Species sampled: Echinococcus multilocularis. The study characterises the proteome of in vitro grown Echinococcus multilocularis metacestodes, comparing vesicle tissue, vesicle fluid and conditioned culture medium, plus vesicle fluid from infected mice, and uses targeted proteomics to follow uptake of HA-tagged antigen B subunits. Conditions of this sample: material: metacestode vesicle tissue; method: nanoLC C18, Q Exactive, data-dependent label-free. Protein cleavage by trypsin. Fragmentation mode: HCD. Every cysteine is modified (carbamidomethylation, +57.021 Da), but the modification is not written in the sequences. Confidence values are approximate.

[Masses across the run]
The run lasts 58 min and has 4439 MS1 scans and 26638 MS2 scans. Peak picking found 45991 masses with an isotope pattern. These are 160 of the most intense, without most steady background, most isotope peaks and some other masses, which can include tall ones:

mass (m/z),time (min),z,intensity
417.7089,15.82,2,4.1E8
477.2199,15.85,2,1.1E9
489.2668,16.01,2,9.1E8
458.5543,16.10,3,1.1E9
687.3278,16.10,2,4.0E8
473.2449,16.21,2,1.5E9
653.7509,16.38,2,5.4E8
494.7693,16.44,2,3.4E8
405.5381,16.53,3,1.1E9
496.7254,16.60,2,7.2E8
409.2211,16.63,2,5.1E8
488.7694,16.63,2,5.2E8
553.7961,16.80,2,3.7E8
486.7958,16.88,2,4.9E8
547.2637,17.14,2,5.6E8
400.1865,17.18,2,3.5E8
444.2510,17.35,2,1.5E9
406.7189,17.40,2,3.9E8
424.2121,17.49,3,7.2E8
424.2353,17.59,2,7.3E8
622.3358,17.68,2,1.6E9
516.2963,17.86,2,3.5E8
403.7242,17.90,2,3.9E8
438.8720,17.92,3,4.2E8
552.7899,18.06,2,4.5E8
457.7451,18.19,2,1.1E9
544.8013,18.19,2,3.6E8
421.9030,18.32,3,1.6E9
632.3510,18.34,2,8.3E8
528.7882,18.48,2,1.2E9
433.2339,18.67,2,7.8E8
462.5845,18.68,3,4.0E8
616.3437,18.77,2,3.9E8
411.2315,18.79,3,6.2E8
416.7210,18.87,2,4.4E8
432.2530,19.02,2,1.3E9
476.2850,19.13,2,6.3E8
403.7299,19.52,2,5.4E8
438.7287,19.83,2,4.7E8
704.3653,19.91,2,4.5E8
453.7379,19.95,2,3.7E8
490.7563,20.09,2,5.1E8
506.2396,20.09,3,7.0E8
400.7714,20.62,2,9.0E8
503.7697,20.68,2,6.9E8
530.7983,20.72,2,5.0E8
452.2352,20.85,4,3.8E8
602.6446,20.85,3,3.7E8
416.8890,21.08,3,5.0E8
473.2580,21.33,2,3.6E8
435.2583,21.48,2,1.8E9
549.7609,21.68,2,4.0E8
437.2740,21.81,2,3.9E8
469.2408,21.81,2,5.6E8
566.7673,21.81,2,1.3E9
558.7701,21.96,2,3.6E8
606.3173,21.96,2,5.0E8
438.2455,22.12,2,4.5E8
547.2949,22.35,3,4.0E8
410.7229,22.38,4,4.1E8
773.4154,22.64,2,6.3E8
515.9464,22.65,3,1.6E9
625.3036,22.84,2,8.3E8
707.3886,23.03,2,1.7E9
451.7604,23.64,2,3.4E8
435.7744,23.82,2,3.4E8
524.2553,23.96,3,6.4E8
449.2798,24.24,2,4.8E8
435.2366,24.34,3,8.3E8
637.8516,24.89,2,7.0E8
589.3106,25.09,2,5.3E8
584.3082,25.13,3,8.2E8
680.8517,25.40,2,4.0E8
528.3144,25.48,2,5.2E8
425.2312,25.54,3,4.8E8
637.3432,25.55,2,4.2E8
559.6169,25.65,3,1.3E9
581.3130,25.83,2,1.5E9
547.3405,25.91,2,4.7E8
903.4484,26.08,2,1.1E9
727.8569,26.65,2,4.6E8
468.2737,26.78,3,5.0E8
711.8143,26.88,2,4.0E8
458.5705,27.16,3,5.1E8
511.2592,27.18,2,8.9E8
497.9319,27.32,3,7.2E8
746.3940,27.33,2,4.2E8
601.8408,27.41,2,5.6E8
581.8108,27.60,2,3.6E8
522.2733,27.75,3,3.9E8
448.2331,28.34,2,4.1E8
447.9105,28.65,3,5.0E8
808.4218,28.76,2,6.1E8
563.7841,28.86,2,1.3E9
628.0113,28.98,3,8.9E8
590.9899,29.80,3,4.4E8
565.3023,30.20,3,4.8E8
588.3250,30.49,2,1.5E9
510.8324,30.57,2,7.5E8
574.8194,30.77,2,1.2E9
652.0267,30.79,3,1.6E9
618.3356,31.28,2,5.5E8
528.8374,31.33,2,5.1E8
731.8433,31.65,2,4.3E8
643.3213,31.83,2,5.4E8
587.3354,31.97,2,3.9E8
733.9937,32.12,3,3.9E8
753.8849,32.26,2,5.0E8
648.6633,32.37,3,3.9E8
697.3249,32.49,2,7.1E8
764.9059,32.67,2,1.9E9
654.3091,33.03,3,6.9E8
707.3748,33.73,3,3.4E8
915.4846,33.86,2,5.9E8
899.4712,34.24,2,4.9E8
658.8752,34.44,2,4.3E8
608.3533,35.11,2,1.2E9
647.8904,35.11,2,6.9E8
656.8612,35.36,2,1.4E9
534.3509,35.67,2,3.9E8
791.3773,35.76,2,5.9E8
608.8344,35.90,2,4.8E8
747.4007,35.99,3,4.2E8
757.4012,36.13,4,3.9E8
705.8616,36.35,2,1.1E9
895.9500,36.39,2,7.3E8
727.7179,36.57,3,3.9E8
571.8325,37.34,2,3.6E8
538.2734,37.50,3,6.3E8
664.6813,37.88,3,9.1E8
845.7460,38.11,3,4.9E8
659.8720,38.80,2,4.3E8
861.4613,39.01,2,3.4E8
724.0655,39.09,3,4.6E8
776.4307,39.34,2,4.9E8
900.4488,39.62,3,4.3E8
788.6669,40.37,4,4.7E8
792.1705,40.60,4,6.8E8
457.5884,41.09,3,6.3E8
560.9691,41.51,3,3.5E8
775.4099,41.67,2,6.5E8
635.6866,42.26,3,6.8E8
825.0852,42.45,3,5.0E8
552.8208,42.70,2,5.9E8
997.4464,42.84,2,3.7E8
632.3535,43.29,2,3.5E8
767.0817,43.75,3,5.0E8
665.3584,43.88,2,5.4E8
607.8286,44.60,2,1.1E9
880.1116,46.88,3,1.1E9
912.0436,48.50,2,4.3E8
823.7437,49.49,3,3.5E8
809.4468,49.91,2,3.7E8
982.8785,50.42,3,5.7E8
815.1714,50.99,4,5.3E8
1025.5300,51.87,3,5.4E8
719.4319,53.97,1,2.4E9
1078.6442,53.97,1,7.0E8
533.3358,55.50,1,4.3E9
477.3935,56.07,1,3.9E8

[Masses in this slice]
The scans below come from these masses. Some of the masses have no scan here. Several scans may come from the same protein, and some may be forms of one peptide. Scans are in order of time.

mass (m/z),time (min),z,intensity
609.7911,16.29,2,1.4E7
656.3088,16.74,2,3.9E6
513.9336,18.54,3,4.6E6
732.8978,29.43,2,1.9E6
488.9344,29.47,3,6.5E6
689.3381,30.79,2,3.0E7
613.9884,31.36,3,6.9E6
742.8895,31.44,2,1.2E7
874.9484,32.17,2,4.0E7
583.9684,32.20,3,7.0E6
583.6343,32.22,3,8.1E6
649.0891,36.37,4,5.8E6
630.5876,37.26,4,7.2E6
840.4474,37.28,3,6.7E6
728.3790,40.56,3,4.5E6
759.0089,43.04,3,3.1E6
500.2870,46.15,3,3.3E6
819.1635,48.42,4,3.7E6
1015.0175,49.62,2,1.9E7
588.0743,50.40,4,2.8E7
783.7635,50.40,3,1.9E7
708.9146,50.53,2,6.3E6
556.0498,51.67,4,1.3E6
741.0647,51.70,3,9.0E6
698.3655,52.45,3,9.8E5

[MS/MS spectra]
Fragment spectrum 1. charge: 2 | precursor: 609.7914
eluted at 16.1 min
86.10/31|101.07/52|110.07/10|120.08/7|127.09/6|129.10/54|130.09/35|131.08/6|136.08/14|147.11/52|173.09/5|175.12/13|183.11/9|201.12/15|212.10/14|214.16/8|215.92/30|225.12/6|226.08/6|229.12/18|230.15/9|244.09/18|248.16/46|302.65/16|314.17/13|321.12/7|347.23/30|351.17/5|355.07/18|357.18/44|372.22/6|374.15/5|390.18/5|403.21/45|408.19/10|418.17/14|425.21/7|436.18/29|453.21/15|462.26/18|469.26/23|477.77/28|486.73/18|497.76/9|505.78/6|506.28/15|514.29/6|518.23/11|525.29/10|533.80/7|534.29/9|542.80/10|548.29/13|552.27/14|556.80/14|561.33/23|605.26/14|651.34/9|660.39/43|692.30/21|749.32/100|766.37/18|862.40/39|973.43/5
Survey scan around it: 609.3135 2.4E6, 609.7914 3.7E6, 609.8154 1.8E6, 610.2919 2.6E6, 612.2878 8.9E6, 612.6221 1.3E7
Candidates, best first:
- LDQLGSSDGGNR | 0.99
Protein: BTB:POZ domain containing protein (EmuJ_000201500, A0A087W0V9)
Labelled peaks:
86.10  imm L/I
101.07  imm Q
175.12  y1
201.12  a2
229.12  b2
357.18  b3
403.21  y4
486.73  y10-H2O(2+)
518.23  y5
605.26  y6
692.30  y7
749.32  y8
862.40  y9
973.43  y10-NH3

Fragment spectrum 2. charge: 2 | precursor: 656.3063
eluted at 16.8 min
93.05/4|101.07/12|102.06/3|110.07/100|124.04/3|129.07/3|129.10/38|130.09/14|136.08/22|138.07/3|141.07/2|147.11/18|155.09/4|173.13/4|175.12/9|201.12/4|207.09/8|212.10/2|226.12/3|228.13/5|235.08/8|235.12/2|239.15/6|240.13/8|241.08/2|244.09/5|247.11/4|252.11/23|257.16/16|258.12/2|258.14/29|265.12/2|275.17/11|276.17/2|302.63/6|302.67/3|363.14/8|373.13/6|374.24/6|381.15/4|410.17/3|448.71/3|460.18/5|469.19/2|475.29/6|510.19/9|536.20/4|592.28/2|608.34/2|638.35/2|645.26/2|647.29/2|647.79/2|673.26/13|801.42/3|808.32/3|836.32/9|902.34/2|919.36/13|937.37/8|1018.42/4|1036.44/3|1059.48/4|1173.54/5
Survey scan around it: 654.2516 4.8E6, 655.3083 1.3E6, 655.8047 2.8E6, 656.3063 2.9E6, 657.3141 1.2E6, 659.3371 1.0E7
Candidates, best first:
- HNEEYYTVQK isolated at M+1 | 0.99
Protein: BTB:POZ domain containing protein (EmuJ_000201500, A0A087W0V9)
Labelled peaks:
101.07  imm Q
102.06  imm E
110.07  imm H
129.10  y1-H2O
130.09  y1-NH3
136.08  imm Y
147.11  y1
173.13  int TV-CO
201.12  int TV
228.13  int VQ
235.08  b2-NH3
244.09  int NE
247.11  int YT-H2O
252.11  b2
257.16  y2-H2O
258.14  y2-NH3
265.12  int YT
275.17  y2
363.14  b3-H2O
373.13  int NEE
374.24  y3
381.15  b3
460.18  b7-H2O(2+)
469.19  b7(2+)
475.29  y4
510.19  b4
536.20  int NEEY
638.35  y5
647.29  parent-NH3(2+)
647.79  parent-NH3(2+) isotope
673.26  b5
801.42  y6
808.32  a6
836.32  b6
919.36  b7-H2O
937.37  b7
1018.42  b8-H2O
1036.44  b8
1059.48  y8
1173.54  y9

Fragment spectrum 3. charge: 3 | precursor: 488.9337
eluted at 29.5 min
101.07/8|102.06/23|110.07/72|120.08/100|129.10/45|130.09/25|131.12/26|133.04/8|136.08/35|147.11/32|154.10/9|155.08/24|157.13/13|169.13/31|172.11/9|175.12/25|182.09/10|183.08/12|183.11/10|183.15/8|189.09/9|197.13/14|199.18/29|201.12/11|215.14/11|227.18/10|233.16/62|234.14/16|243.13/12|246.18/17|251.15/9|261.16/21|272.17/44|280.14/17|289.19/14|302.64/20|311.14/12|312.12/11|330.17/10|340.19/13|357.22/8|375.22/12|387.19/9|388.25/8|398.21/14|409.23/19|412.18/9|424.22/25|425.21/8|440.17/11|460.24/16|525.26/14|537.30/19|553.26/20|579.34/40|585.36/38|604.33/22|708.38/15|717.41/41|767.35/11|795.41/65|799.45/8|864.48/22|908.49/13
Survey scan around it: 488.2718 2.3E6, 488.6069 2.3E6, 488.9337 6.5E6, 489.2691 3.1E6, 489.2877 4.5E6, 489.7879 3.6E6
Candidates, best first:
- LCAAHIVDPIEVK | 0.99
Protein: BTB:POZ domain containing protein (EmuJ_000201500, A0A087W0V9)
Labelled peaks:
102.06  imm E
110.07  imm H
129.10  y1-H2O
130.09  y1-NH3
133.04  imm C(cam)
147.11  y1
246.18  y2
357.22  y3-H2O
375.22  y3
525.26  a5
553.26  b5
585.36  y5
799.45  y7
Likely co-fragmented peptide: IFLTDVAAK [z=2] - b2 261.16, y3 289.19, y4 388.25, y7 717.41, y8 864.48

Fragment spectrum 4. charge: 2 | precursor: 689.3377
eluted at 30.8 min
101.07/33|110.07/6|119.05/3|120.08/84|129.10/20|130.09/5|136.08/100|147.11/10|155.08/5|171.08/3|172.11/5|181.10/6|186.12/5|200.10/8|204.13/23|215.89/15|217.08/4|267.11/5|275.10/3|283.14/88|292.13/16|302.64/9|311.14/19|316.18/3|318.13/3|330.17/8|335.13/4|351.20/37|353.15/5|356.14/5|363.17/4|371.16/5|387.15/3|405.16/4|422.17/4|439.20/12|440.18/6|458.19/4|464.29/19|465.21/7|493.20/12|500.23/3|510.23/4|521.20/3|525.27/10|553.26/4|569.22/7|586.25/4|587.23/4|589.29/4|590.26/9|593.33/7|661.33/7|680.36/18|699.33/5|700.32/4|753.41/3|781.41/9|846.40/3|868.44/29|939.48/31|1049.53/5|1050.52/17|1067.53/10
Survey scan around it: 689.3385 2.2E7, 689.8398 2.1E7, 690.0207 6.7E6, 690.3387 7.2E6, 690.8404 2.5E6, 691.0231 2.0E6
Candidates, best first:
- FYQASTSELFGK | 0.99
Protein: GDP-mannose 4,6-dehydratase (EmuJ_000690100, A0A068YAZ6)
Labelled peaks:
101.07  imm Q
120.08  imm F
129.10  y1-H2O
130.09  y1-NH3
136.08  imm Y
147.11  y1
172.11  int QA-CO
186.12  y2-H2O
200.10  int QA
204.13  y2
217.08  int SE
283.14  a2
292.13  int YQ
311.14  b2
318.13  int TSE
330.17  int SEL
351.20  y3
363.17  int YQA
405.16  int STSE
422.17  b3-NH3
439.20  b3
464.29  y4
493.20  b4-NH3
510.23  b4
525.27  y10-H2O(2+)
593.33  y5
680.36  y6
781.41  y7
868.44  y8
939.48  y9
1049.53  y10-H2O
1050.52  y10-NH3
1067.53  y10

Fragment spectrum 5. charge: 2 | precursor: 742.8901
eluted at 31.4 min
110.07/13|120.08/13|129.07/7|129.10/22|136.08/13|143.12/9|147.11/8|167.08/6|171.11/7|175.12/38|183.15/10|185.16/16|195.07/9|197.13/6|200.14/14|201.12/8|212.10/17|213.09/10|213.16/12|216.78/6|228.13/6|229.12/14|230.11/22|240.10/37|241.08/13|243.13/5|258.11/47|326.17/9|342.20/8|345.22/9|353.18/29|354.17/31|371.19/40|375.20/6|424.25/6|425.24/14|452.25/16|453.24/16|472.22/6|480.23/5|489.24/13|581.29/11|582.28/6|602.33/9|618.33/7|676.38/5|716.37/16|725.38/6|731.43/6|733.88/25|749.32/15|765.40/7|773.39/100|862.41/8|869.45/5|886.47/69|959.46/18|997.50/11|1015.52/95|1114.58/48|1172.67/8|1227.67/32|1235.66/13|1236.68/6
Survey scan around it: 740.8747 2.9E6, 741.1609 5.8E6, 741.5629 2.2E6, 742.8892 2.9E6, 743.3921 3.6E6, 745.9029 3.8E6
Candidates, best first:
- QELVELGNLNAER | 0.99
Protein: GDP-mannose 4,6-dehydratase (EmuJ_000690100, A0A068YAZ6)
Labelled peaks:
143.12  int LG-CO
171.11  int LG
175.12  y1
185.16  int LV-CO
200.14  int NL-CO
201.12  int VE-CO
213.16  int LV
228.13  int NL
229.12  int VE
230.11  a2
240.10  b2-H2O
241.08  b2-NH3
243.13  int EL
258.11  b2
342.20  int ELV
353.18  b3-H2O
354.17  b3-NH3
371.19  b3
375.20  y3
452.25  b4-H2O
453.24  b4-NH3
472.22  y4-NH3
489.24  y4
581.29  b5-H2O
582.28  b5-NH3
602.33  y5
716.37  y6
733.88  parent-H2O(2+)
773.39  y7
869.45  y8-NH3
886.47  y8
997.50  y9-H2O
1015.52  y9
1114.58  y10
1227.67  y11

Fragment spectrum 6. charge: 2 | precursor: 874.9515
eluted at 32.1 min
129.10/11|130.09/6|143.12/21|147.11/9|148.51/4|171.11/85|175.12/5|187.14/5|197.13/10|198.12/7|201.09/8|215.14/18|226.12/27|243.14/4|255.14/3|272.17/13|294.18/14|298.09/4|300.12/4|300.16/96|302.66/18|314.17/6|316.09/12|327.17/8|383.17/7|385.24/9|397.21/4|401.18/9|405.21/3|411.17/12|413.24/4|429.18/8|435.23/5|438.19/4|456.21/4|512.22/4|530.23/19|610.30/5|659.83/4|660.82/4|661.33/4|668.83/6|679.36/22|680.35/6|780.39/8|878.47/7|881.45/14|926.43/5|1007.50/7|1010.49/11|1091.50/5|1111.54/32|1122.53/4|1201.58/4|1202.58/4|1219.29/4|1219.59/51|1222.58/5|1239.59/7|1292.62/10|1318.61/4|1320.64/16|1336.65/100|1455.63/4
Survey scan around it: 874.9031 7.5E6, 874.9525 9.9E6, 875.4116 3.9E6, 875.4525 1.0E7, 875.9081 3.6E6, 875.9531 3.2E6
Candidates, best first:
- VAEIPQTETTPFYPR | 0.90
Protein: GDP-mannose 4,6-dehydratase (EmuJ_000690100, A0A068YAZ6)
Labelled peaks:
143.12  a2
171.11  b2
175.12  y1
198.12  int PQ-CO
201.09  int AE
215.14  int EI-CO
226.12  int PQ
243.14  int EI
255.14  y2-NH3
272.17  y2
300.16  b3
314.17  int AEI
327.17  int PQT
385.24  a4
413.24  b4
435.23  y3
456.21  int PQTE
659.83  y11-H2O(2+)
668.83  y11(2+)
679.36  y5
881.45  y7
1010.49  y8
1111.54  y9
1222.58  y10-NH3
1239.59  y10
1336.65  y11

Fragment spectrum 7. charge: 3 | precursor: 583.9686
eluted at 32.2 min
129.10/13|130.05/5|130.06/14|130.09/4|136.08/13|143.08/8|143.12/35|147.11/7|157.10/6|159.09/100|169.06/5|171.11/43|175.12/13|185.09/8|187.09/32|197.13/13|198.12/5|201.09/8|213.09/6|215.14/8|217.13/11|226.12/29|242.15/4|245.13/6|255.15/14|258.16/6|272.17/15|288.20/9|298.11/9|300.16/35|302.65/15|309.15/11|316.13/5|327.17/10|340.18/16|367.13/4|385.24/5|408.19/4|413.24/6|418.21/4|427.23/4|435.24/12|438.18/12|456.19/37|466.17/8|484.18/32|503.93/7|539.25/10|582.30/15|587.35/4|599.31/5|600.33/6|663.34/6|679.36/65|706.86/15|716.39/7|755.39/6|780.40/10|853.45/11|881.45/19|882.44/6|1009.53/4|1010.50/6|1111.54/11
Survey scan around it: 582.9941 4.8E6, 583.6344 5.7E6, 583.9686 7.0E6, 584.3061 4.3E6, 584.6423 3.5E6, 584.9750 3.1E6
Candidates, best first:
- VAEIPQTETTPFYPR isolated at M+1 | 0.99
Protein: GDP-mannose 4,6-dehydratase (EmuJ_000690100, A0A068YAZ6)
Labelled peaks:
136.08  imm Y
143.12  a2
171.11  b2
175.12  y1
255.15  y2-NH3
272.17  y2
300.16  b3
309.15  int PQT-H2O
327.17  int PQT
340.18  y5(2+)
385.24  a4
408.19  int PFY
413.24  b4
418.21  y3-NH3
435.24  y3
582.30  y4
679.36  y5
780.40  y6
881.45  y7
1010.50  y8
1111.54  y9

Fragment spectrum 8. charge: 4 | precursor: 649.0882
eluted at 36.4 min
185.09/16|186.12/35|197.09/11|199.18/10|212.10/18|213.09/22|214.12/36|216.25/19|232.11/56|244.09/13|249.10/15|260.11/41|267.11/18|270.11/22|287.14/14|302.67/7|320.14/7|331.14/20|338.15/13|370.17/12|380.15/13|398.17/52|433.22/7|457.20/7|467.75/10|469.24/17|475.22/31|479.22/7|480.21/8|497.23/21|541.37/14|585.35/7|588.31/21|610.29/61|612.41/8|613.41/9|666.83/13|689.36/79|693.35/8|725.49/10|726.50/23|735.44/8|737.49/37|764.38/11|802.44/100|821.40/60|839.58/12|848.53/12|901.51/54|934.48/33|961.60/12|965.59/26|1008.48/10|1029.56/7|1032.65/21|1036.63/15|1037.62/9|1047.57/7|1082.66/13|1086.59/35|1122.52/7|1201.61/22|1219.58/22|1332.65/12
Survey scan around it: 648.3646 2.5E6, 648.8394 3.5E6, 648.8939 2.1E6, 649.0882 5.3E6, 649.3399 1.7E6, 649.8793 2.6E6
Candidates, best first:
- VNPN(deam)YFRPTEVDLLIGDSSKAEK | 0.70
- VNPNYFRPTEVDLLIGDSSKAEK isolated at M+1 | 0.20
Protein: GDP-mannose 4,6-dehydratase (EmuJ_000690100, A0A068YAZ6)
Labelled peaks, taking the likeliest candidate:
186.12  a2
197.09  b2-NH3
214.12  b2
467.75  y9(2+)
610.29  b10(2+)
764.38  y7
821.40  y8
934.48  y9
1029.56  y10-H2O
1047.57  y10
1219.58  b10

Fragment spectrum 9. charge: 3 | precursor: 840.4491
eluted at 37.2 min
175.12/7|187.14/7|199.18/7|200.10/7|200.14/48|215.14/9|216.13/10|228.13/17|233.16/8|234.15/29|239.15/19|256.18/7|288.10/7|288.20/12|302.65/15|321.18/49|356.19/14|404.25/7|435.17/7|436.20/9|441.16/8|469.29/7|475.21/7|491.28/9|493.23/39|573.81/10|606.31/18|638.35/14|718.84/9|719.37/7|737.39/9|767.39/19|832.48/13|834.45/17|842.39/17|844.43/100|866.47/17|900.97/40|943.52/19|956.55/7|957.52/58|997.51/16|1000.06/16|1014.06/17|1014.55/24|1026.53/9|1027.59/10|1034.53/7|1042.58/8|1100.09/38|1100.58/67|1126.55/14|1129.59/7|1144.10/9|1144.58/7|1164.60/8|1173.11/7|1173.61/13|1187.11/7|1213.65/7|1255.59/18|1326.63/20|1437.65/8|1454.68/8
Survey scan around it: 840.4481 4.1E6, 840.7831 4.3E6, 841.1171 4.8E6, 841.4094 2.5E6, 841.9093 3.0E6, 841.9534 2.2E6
Candidates, best first:
- VRVNPNYFRPTEVDLLIGDSSK | 0.99
Protein: GDP-mannose 4,6-dehydratase (EmuJ_000690100, A0A068YAZ6)
Labelled peaks:
216.13  y2-H2O
234.15  y2
239.15  b2-NH3
256.18  b2
321.18  y3
436.20  y4
469.29  b4
475.21  y5-H2O
493.23  y5
573.81  b9(2+)
606.31  y6
737.39  b12(2+)
832.48  y8
834.45  parent-H2O(3+)
844.43  b14(2+)
900.97  b15(2+)
957.52  b16(2+)
1014.06  b17(2+)
1014.55  b17(2+) isotope
1042.58  b18(2+)
1100.09  b19(2+)
1100.58  b19(2+) isotope
1129.59  b9-NH3
1187.11  b21(2+)
Likely co-fragmented peptide: NIQAEEMVEFSSGLK [z=2] - b2 228.13, b3 356.19, y4 404.25, y5 491.28, y6 638.35, y7 767.39, y8 866.47, y9 997.51, y10 1126.55, y11 1255.59, y12 1326.63, y13 1454.68

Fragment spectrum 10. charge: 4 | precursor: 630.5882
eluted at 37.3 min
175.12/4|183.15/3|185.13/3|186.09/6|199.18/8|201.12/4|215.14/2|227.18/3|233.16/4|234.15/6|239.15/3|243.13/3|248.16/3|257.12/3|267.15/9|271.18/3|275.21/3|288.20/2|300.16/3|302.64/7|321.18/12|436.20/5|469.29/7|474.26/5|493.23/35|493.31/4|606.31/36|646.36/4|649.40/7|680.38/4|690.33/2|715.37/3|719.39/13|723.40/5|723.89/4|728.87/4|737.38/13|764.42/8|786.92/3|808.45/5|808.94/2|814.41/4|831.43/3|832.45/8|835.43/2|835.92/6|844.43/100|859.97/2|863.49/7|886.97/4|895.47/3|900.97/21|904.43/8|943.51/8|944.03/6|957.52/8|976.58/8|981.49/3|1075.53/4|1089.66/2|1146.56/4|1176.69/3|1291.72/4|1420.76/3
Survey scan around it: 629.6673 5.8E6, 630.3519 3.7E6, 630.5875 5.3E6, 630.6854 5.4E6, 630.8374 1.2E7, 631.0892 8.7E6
The same neutral mass as scan 9, at another charge and at about the same time. Recurring here: scan 9's b14(2+), b15(2+), b16(2+), y2, y3, y4, y5 and y6.
Candidates, best first:
- VRVNPNYFRPTEVDLLIGDSSK | 0.99
Protein: GDP-mannose 4,6-dehydratase (EmuJ_000690100, A0A068YAZ6)
Labelled peaks:
199.18  int LL-CO
227.18  int LL
234.15  y2
239.15  b2-NH3
321.18  y3
436.20  y4
469.29  b4
474.26  y9(2+)
493.23  y5
606.31  y6
680.38  b6
719.39  y7
728.87  b12-NH3(2+)
737.38  b12(2+)
786.92  b13(2+)
835.43  b14-H2O(2+)
835.92  b14-NH3(2+)
844.43  b14(2+)
900.97  b15(2+)
957.52  b16(2+)
Likely co-fragmented peptide: VAGGALEDSLLVDGVAFKK [z=3] - y2 275.21, y4 493.31, y6 649.40, y7 764.42, y8 863.49, y9 976.58, y12 1291.72, y13 1420.76

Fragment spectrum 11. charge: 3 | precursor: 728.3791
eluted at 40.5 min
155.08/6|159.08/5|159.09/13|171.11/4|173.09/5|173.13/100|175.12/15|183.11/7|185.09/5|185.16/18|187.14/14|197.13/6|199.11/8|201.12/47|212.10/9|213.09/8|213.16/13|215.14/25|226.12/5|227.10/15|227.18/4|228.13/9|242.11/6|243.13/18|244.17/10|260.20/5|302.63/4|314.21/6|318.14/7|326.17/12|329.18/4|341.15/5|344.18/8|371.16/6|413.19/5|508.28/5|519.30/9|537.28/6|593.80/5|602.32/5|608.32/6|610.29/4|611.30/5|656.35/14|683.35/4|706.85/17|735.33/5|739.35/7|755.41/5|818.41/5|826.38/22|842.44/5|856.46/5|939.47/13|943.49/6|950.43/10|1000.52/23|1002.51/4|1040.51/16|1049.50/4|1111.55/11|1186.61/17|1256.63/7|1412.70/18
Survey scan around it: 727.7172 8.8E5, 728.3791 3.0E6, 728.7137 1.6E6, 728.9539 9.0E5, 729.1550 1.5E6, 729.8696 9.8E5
Candidates, best first:
- SIIETLNPEWGSTVHQMLK | 0.99
Protein: BTB:POZ domain containing protein (EmuJ_000201500, A0A087W0V9)
Labelled peaks:
159.09  imm W
173.13  a2
183.11  b2-H2O
187.14  int TL-CO
197.13  int TL-H2O
199.11  int PE-CO
201.12  b2
212.10  int NP
215.14  int TL
227.10  int PE
227.18  int II
228.13  int LN
243.13  int IE
260.20  y2
314.21  b3
329.18  int TLN
341.15  int NPE
344.18  int IET
519.30  y4
593.80  y10(2+)
656.35  y5
706.85  y12(2+)
856.46  y7
943.49  y8
1000.52  y9
1186.61  y10
1412.70  y12

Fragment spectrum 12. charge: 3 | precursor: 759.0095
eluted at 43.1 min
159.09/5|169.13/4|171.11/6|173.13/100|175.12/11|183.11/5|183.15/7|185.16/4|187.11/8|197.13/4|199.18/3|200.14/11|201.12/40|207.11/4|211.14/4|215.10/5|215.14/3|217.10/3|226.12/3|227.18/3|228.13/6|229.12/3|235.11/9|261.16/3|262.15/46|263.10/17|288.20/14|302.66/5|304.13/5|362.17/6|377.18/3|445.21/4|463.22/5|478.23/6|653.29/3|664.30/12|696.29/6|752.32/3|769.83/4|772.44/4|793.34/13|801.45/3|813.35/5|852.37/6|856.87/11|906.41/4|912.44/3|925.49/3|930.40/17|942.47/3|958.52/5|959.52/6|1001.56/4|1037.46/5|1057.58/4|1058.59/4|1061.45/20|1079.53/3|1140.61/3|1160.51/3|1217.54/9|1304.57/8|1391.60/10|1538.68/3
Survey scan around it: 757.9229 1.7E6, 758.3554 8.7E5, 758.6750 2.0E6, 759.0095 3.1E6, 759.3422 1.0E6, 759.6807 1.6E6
Candidates, best first:
- TVFDVSSFSSGVMHEWTDSR isolated at M+1 | 0.99
Protein: BTB:POZ domain containing protein (EmuJ_000201500, A0A087W0V9)
Labelled peaks:
159.09  imm W
173.13  a2
175.12  y1
183.11  b2-H2O
187.11  int VS
201.12  b2
207.11  int SF-CO
215.10  int DV
217.10  int SF-H2O
235.11  int SF
262.15  y2
263.10  int FD
362.17  int VFD
377.18  y3
445.21  b4-H2O
463.22  b4
478.23  y4
664.30  y5
769.83  y13(2+)
793.34  y6
813.35  y14(2+)
856.87  y15(2+)
906.41  y16(2+)
930.40  y7
1037.46  y18(2+)
1061.45  y8
1160.51  y9
1217.54  y10
1304.57  y11
1391.60  y12
1538.68  y13

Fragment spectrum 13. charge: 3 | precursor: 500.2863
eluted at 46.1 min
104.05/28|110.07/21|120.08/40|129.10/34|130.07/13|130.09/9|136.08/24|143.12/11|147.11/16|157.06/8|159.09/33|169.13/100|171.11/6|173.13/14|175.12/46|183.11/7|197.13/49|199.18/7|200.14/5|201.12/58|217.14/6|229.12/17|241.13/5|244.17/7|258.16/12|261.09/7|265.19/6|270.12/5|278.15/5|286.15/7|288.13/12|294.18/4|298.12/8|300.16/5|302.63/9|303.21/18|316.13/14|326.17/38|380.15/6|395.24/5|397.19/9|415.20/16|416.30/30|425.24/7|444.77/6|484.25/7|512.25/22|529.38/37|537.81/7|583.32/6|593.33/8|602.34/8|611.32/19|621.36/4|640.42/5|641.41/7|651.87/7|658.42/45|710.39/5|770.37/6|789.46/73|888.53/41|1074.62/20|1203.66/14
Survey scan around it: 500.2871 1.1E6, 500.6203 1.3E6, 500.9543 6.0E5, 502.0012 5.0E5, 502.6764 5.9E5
Candidates, best first:
- VPVEWVMELLKR | 0.99
Protein: BTB:POZ domain containing protein (EmuJ_000201500, A0A087W0V9)
Labelled peaks:
104.05  imm M
159.09  imm W
169.13  a2
175.12  y1
197.13  b2
200.14  y3-NH3(2+)
201.12  int VE-CO
229.12  int VE
258.16  int WV-CO
261.09  int ME
265.19  y4(2+)
286.15  int WV
303.21  y2
326.17  int PVE
395.24  y6(2+)
397.19  int VEW-H2O
415.20  int VEW
416.30  y3
425.24  b4
444.77  y7(2+)
512.25  int PVEW
529.38  y4
537.81  y8(2+)
583.32  a5
593.33  y9-H2O(2+)
602.34  y9(2+)
611.32  b5
640.42  y5-H2O
651.87  y10(2+)
658.42  y5
710.39  b6
789.46  y6
888.53  y7
1074.62  y8
1203.66  y9

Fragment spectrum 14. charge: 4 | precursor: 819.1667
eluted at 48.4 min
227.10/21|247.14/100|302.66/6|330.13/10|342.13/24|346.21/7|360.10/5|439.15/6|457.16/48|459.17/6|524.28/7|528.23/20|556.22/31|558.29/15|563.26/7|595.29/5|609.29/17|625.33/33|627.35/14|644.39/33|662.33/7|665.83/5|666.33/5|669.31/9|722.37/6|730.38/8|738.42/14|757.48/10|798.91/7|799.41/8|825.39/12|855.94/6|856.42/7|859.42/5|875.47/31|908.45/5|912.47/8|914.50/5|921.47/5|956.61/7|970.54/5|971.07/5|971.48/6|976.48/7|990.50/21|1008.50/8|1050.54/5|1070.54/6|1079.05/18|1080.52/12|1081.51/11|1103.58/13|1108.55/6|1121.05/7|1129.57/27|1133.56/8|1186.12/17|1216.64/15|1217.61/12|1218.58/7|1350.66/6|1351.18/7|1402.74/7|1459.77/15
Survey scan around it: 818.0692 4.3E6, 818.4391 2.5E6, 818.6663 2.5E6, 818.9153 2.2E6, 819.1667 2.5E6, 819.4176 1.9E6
Candidates, best first:
- VFVPEDDVITGFEINHGWLIDHITFTTR isolated at M+2 | 0.99
Protein: BTB:POZ domain containing protein (EmuJ_000201500, A0A087W0V9)
Labelled peaks:
227.10  int PE
247.14  b2
330.13  int DDV
342.13  int PED
346.21  b3
360.10  int EDD
457.16  int PEDD
524.28  y4
556.22  int PEDDV
625.33  y5
669.31  int PEDDVI
730.38  y12(2+)
738.42  y6
798.91  y13(2+)
799.41  y13(2+) isotope
855.94  y14(2+)
875.47  y7
912.47  y15(2+)
990.50  y8
1050.54  y17(2+)
1070.54  y18-NH3(2+)
1079.05  y18(2+)
1103.58  y9
1121.05  y19-NH3(2+)
1129.57  y19(2+)
1186.12  y20(2+)
1350.66  y23(2+)
1402.74  y11
1459.77  y12

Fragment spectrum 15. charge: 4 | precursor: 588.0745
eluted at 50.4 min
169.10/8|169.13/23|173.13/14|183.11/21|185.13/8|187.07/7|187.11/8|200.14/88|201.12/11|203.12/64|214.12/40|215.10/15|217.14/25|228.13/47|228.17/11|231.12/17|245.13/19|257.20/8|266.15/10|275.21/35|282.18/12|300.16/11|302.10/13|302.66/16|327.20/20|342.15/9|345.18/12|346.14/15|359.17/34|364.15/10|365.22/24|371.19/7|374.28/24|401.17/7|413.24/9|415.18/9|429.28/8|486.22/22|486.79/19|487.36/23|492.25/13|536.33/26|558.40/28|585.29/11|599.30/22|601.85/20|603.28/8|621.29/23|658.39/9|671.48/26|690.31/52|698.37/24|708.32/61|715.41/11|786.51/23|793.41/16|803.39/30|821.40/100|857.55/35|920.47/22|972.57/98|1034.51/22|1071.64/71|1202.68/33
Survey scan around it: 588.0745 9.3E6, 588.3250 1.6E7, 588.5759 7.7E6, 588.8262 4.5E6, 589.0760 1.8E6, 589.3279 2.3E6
Candidates, best first:
- KTDFESLVNLMVDADLALVKK | 0.99
Protein: GDP-mannose 4,6-dehydratase (EmuJ_000690100, A0A068YAZ6)
Labelled peaks:
173.13  int SL-CO
183.11  int SL-H2O
185.13  int LA
187.07  int DA
187.11  int VD-CO
200.14  int NL-CO
201.12  int SL
203.12  int MV-CO
214.12  int VN
215.10  int VD
217.14  int LM-CO
228.13  int NL
228.17  int VK
231.12  int MV
245.13  int LM
257.20  y2-H2O
275.21  y2
300.16  int ADL
302.10  int DAD
327.20  int LVN
345.18  b3
346.14  int MVD
359.17  int NLM
364.15  int TDF
371.19  int ADLA
374.28  y3
401.17  int VDAD
413.24  int DLAL
415.18  int DADL
429.28  y8(2+)
486.79  y9(2+)
487.36  y4
492.25  b4
536.33  y10(2+)
558.40  y5
601.85  y11(2+)
603.28  b5-H2O
621.29  b5
658.39  y12(2+)
671.48  y6
690.31  b6-H2O
708.32  b6
715.41  y13(2+)
786.51  y7
793.41  a7
803.39  b7-H2O
821.40  b7
857.55  y8
920.47  b8
972.57  y9
1034.51  b9
1071.64  y10
1202.68  y11

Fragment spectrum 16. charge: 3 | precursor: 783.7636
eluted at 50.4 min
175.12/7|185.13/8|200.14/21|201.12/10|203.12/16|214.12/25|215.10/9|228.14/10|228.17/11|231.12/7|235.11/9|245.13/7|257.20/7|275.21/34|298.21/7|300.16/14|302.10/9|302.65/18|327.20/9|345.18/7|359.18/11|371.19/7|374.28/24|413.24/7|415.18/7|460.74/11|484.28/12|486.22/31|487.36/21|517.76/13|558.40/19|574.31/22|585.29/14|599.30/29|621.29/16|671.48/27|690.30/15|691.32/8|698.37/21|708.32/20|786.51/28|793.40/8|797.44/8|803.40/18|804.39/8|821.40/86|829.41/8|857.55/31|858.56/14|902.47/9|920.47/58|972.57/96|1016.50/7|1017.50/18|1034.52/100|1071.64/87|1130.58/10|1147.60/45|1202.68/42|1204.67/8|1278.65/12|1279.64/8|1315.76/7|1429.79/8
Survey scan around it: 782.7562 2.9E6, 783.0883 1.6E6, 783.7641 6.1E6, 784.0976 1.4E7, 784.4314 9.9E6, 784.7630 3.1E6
Same neutral mass as scan 15, in a different charge state and at about the same time. Recurring here: that scan's y4, y5, y6, y7, y8, y9, y10 and y11.
Candidates, best first:
- KTDFESLVNLMVDADLALVKK | 0.99
Protein: GDP-mannose 4,6-dehydratase (EmuJ_000690100, A0A068YAZ6)
Labelled peaks:
185.13  int LA
200.14  int NL-CO
201.12  int SL
203.12  int MV-CO
214.12  int VN
215.10  int VD
228.14  int NL
228.17  int VK
231.12  int MV
245.13  int LM
257.20  y2-H2O
275.21  y2
298.21  int LAL
300.16  int ADL
302.10  int DAD
327.20  int LVN
345.18  b3
359.18  int NLM
371.19  int ADLA
374.28  y3
413.24  int DLAL
415.18  int DADL
460.74  b8(2+)
487.36  y4
517.76  b9(2+)
558.40  y5
574.31  b10(2+)
621.29  b5
671.48  y6
690.30  b6-H2O
708.32  b6
786.51  y7
803.40  b7-H2O
821.40  b7
857.55  y8
920.47  b8
972.57  y9
1016.50  b9-H2O
1017.50  b9-NH3
1034.52  b9
1071.64  y10
1130.58  b10-NH3
1147.60  b10
1202.68  y11
1278.65  b11
1315.76  y12

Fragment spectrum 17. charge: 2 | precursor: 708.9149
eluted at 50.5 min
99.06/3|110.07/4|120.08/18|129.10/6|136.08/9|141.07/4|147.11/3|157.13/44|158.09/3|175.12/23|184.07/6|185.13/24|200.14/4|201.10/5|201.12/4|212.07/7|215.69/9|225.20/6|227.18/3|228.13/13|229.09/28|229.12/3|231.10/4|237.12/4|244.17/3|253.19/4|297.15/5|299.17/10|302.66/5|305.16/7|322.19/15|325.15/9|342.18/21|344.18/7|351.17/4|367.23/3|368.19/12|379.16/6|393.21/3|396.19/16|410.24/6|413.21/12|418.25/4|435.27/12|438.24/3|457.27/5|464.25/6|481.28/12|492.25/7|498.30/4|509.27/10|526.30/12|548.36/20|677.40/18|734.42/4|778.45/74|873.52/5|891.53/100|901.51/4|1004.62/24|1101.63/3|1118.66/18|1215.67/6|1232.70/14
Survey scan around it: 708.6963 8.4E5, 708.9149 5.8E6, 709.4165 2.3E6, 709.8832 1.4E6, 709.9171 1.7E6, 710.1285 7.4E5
Candidates, best first:
- ALNNLLTELLFR | 0.99
Protein: BTB:POZ domain containing protein (EmuJ_000201500, A0A087W0V9)
Labelled peaks:
120.08  imm F
157.13  a2
158.09  y1-NH3
175.12  y1
185.13  b2
200.14  int LN-CO
201.10  int NN-CO
227.18  int LL
228.13  int LN
229.09  int NN
231.10  int TE
299.17  b3
305.16  y2-NH3
322.19  y2
342.18  int LNN
344.18  int LTE
396.19  b4-NH3
413.21  b4
418.25  y3-NH3
435.27  y3
457.27  int LLTE
498.30  a5
509.27  b5-NH3
526.30  b5
548.36  y4
677.40  y5
778.45  y6
873.52  y7-H2O
891.53  y7
1004.62  y8
1101.63  y9-NH3
1118.66  y9
1215.67  y10-NH3
1232.70  y10

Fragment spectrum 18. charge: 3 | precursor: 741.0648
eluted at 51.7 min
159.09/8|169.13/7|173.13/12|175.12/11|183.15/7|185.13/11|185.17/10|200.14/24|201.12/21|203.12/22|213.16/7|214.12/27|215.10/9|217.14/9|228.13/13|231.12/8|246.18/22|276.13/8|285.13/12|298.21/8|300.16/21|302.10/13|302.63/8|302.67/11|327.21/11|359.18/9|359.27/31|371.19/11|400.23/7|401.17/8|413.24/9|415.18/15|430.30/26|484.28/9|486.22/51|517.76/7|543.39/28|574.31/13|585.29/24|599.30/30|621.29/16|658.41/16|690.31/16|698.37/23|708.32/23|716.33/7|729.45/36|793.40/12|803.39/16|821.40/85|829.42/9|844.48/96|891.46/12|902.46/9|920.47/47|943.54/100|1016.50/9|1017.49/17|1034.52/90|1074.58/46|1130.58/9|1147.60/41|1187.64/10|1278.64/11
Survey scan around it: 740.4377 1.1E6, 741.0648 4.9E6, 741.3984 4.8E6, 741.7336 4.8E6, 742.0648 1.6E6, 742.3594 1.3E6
Against scan 15, this peptide measures about 128.10 Da lighter. Shared peaks include that scan's b5, b6, b7, b8 and b9. Shifted by that mass: scan 15's y3 to 246.18 (y2 here), y4 to 359.27 (y3 here), y5 to 430.30 (y4 here), y6 to 543.39 (y5 here), y7 to 658.41 (y6 here).
Candidates, best first:
- KTDFESLVNLMVDADLALVK | 0.99
Protein: GDP-mannose 4,6-dehydratase (EmuJ_000690100, A0A068YAZ6)
Labelled peaks:
173.13  int SL-CO
185.13  int LA
185.17  int LV-CO
200.14  int NL-CO
201.12  int SL
203.12  int MV-CO
213.16  int LV
214.12  int VN
215.10  int VD
228.13  int NL
231.12  int MV
246.18  y2
298.21  int LAL
300.16  int ADL
302.10  int DAD
327.21  int LVN
359.18  int NLM
359.27  y3
371.19  int ADLA
401.17  int VDAD
413.24  int DLAL
415.18  int DADL
430.30  y4
517.76  b9(2+)
543.39  y5
621.29  b5
658.41  y6
690.31  b6-H2O
708.32  b6
729.45  y7
793.40  a7
803.39  b7-H2O
821.40  b7
844.48  y8
902.46  b8-H2O
920.47  b8
943.54  y9
1016.50  b9-H2O
1017.49  b9-NH3
1034.52  b9
1074.58  y10
1130.58  b10-NH3
1147.60  b10
1278.64  b11

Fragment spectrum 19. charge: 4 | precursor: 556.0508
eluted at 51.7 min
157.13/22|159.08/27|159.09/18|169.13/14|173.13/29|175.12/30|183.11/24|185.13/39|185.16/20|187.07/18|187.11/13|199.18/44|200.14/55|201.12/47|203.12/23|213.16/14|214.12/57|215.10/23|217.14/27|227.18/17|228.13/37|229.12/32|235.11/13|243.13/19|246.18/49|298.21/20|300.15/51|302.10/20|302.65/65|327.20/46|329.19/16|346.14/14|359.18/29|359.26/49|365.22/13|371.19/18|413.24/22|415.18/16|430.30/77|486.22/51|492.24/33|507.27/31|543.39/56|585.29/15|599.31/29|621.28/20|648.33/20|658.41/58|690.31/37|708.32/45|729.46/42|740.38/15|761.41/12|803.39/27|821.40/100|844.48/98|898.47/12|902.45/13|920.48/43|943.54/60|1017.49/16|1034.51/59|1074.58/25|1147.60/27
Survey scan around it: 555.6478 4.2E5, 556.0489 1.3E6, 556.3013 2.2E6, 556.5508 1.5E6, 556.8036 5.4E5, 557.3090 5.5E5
Same neutral mass as scan 18, in a different charge state and at about the same time. Shared peaks include that scan's y3, y4, y5, y6, y7, y8, y9 and y10.
Candidates, best first:
- KTDFESLVNLMVDADLALVK | 0.99
Protein: GDP-mannose 4,6-dehydratase (EmuJ_000690100, A0A068YAZ6)
Labelled peaks:
157.13  int LA-CO
159.08  int DA-CO
173.13  int SL-CO
183.11  int SL-H2O
185.13  int LA
185.16  int LV-CO
187.07  int DA
187.11  int VD-CO
200.14  int NL-CO
201.12  int SL
213.16  int LV
214.12  int VN
215.10  int VD
228.13  int NL
229.12  int DL
246.18  y2
298.21  int LAL
300.15  int ADL
302.10  int DAD
327.20  int LVN
359.18  int NLM
359.26  y3
371.19  int ADLA
413.24  int DLAL
415.18  int DADL
430.30  y4
492.24  b4
543.39  y5
621.28  b5
658.41  y6
690.31  b6-H2O
708.32  b6
729.46  y7
803.39  b7-H2O
821.40  b7
844.48  y8
902.45  b8-H2O
920.48  b8
943.54  y9
1017.49  b9-NH3
1034.51  b9
1074.58  y10
1147.60  b10

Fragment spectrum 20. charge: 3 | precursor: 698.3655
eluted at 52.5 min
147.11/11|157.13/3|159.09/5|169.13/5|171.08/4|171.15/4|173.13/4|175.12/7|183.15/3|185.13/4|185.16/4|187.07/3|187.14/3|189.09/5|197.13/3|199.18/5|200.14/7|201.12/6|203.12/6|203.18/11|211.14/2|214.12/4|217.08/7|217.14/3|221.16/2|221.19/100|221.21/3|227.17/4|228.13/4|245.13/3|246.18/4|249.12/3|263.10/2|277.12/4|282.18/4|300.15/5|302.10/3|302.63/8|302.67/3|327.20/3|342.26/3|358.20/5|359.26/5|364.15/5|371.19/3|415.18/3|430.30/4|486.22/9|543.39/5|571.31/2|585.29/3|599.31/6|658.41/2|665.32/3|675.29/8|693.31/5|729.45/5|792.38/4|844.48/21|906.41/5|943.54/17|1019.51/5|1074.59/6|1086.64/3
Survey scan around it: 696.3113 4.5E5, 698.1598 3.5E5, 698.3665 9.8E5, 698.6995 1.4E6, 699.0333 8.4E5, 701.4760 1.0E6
Compared with scan 18, the neutral mass is about 128.10 Da lighter. The peaks in common include that scan's y3, y4, y5, y6, y7, y8, y9 and y10. Moved by the same mass: that scan's b7 to 693.31 (b6 here), b8 to 792.38 (b7 here), b9 to 906.41 (b8 here), b10 to 1019.51 (b9 here).
Candidates, best first:
- TDFESLVNLMVDADLALVK | 0.99
Protein: GDP-mannose 4,6-dehydratase (EmuJ_000690100, A0A068YAZ6)
Labelled peaks:
147.11  y1
189.09  a2
217.08  b2
246.18  y2
300.15  int ADL
302.10  int DAD
327.20  int LVN
359.26  y3
364.15  b3
371.19  int ADLA
415.18  int DADL
430.30  y4
543.39  y5
658.41  y6
665.32  a6
675.29  b6-H2O
693.31  b6
729.45  y7
792.38  b7
844.48  y8
906.41  b8
943.54  y9
1019.51  b9
1074.59  y10

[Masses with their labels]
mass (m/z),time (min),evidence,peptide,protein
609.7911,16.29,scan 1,LDQLGSSDGGNR,BTB:POZ domain containing protein (A0A087W0V9)
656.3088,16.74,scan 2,HNEEYYTVQK isolated at M+1,BTB:POZ domain containing protein (A0A087W0V9)
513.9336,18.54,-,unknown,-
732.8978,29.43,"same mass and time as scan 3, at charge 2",LCAAHIVDPIEVK,BTB:POZ domain containing protein (A0A087W0V9)
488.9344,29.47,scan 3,LCAAHIVDPIEVK,BTB:POZ domain containing protein (A0A087W0V9)
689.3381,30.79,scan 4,FYQASTSELFGK,"GDP-mannose 4,6-dehydratase (A0A068YAZ6)"
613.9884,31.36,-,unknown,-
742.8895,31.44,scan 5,QELVELGNLNAER,"GDP-mannose 4,6-dehydratase (A0A068YAZ6)"
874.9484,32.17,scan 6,VAEIPQTETTPFYPR,"GDP-mannose 4,6-dehydratase (A0A068YAZ6)"
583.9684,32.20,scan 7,VAEIPQTETTPFYPR isolated at M+1,"GDP-mannose 4,6-dehydratase (A0A068YAZ6)"
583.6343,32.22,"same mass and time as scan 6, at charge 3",VAEIPQTETTPFYPR,"GDP-mannose 4,6-dehydratase (A0A068YAZ6)"
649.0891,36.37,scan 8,VNPN(deam)YFRPTEVDLLIGDSSKAEK (uncertain),"GDP-mannose 4,6-dehydratase (A0A068YAZ6)"
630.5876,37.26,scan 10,VRVNPNYFRPTEVDLLIGDSSK,"GDP-mannose 4,6-dehydratase (A0A068YAZ6)"
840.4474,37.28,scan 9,VRVNPNYFRPTEVDLLIGDSSK,"GDP-mannose 4,6-dehydratase (A0A068YAZ6)"
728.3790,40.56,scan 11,SIIETLNPEWGSTVHQMLK,BTB:POZ domain containing protein (A0A087W0V9)
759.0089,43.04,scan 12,TVFDVSSFSSGVMHEWTDSR isolated at M+1,BTB:POZ domain containing protein (A0A087W0V9)
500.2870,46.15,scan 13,VPVEWVMELLKR,BTB:POZ domain containing protein (A0A087W0V9)
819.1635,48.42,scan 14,VFVPEDDVITGFEINHGWLIDHITFTTR isolated at M+2,BTB:POZ domain containing protein (A0A087W0V9)
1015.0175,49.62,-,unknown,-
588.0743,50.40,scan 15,KTDFESLVNLMVDADLALVKK,"GDP-mannose 4,6-dehydratase (A0A068YAZ6)"
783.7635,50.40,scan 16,KTDFESLVNLMVDADLALVKK,"GDP-mannose 4,6-dehydratase (A0A068YAZ6)"
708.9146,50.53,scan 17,ALNNLLTELLFR,BTB:POZ domain containing protein (A0A087W0V9)
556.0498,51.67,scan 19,KTDFESLVNLMVDADLALVK,"GDP-mannose 4,6-dehydratase (A0A068YAZ6)"
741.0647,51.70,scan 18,KTDFESLVNLMVDADLALVK,"GDP-mannose 4,6-dehydratase (A0A068YAZ6)"
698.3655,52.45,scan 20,TDFESLVNLMVDADLALVK,"GDP-mannose 4,6-dehydratase (A0A068YAZ6)"

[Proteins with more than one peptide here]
- Scans 1, 2, 3, 11, 12, 13, 14 and 17: 8 peptides of BTB:POZ domain containing protein (EmuJ_000201500, A0A087W0V9). These scans cover residues 124-135, 186-197, 226-238, 331-368, 373-404 and 446-464 of its 470 residues.
- Scans 4, 5, 6, 7, 8, 9, 10, 15, 16, 18, 19 and 20: 8 peptides of GDP-mannose 4,6-dehydratase (EmuJ_000690100, A0A068YAZ6). These scans cover residues 117-143, 202-214, 284-308 and 315-335 of its 337 residues.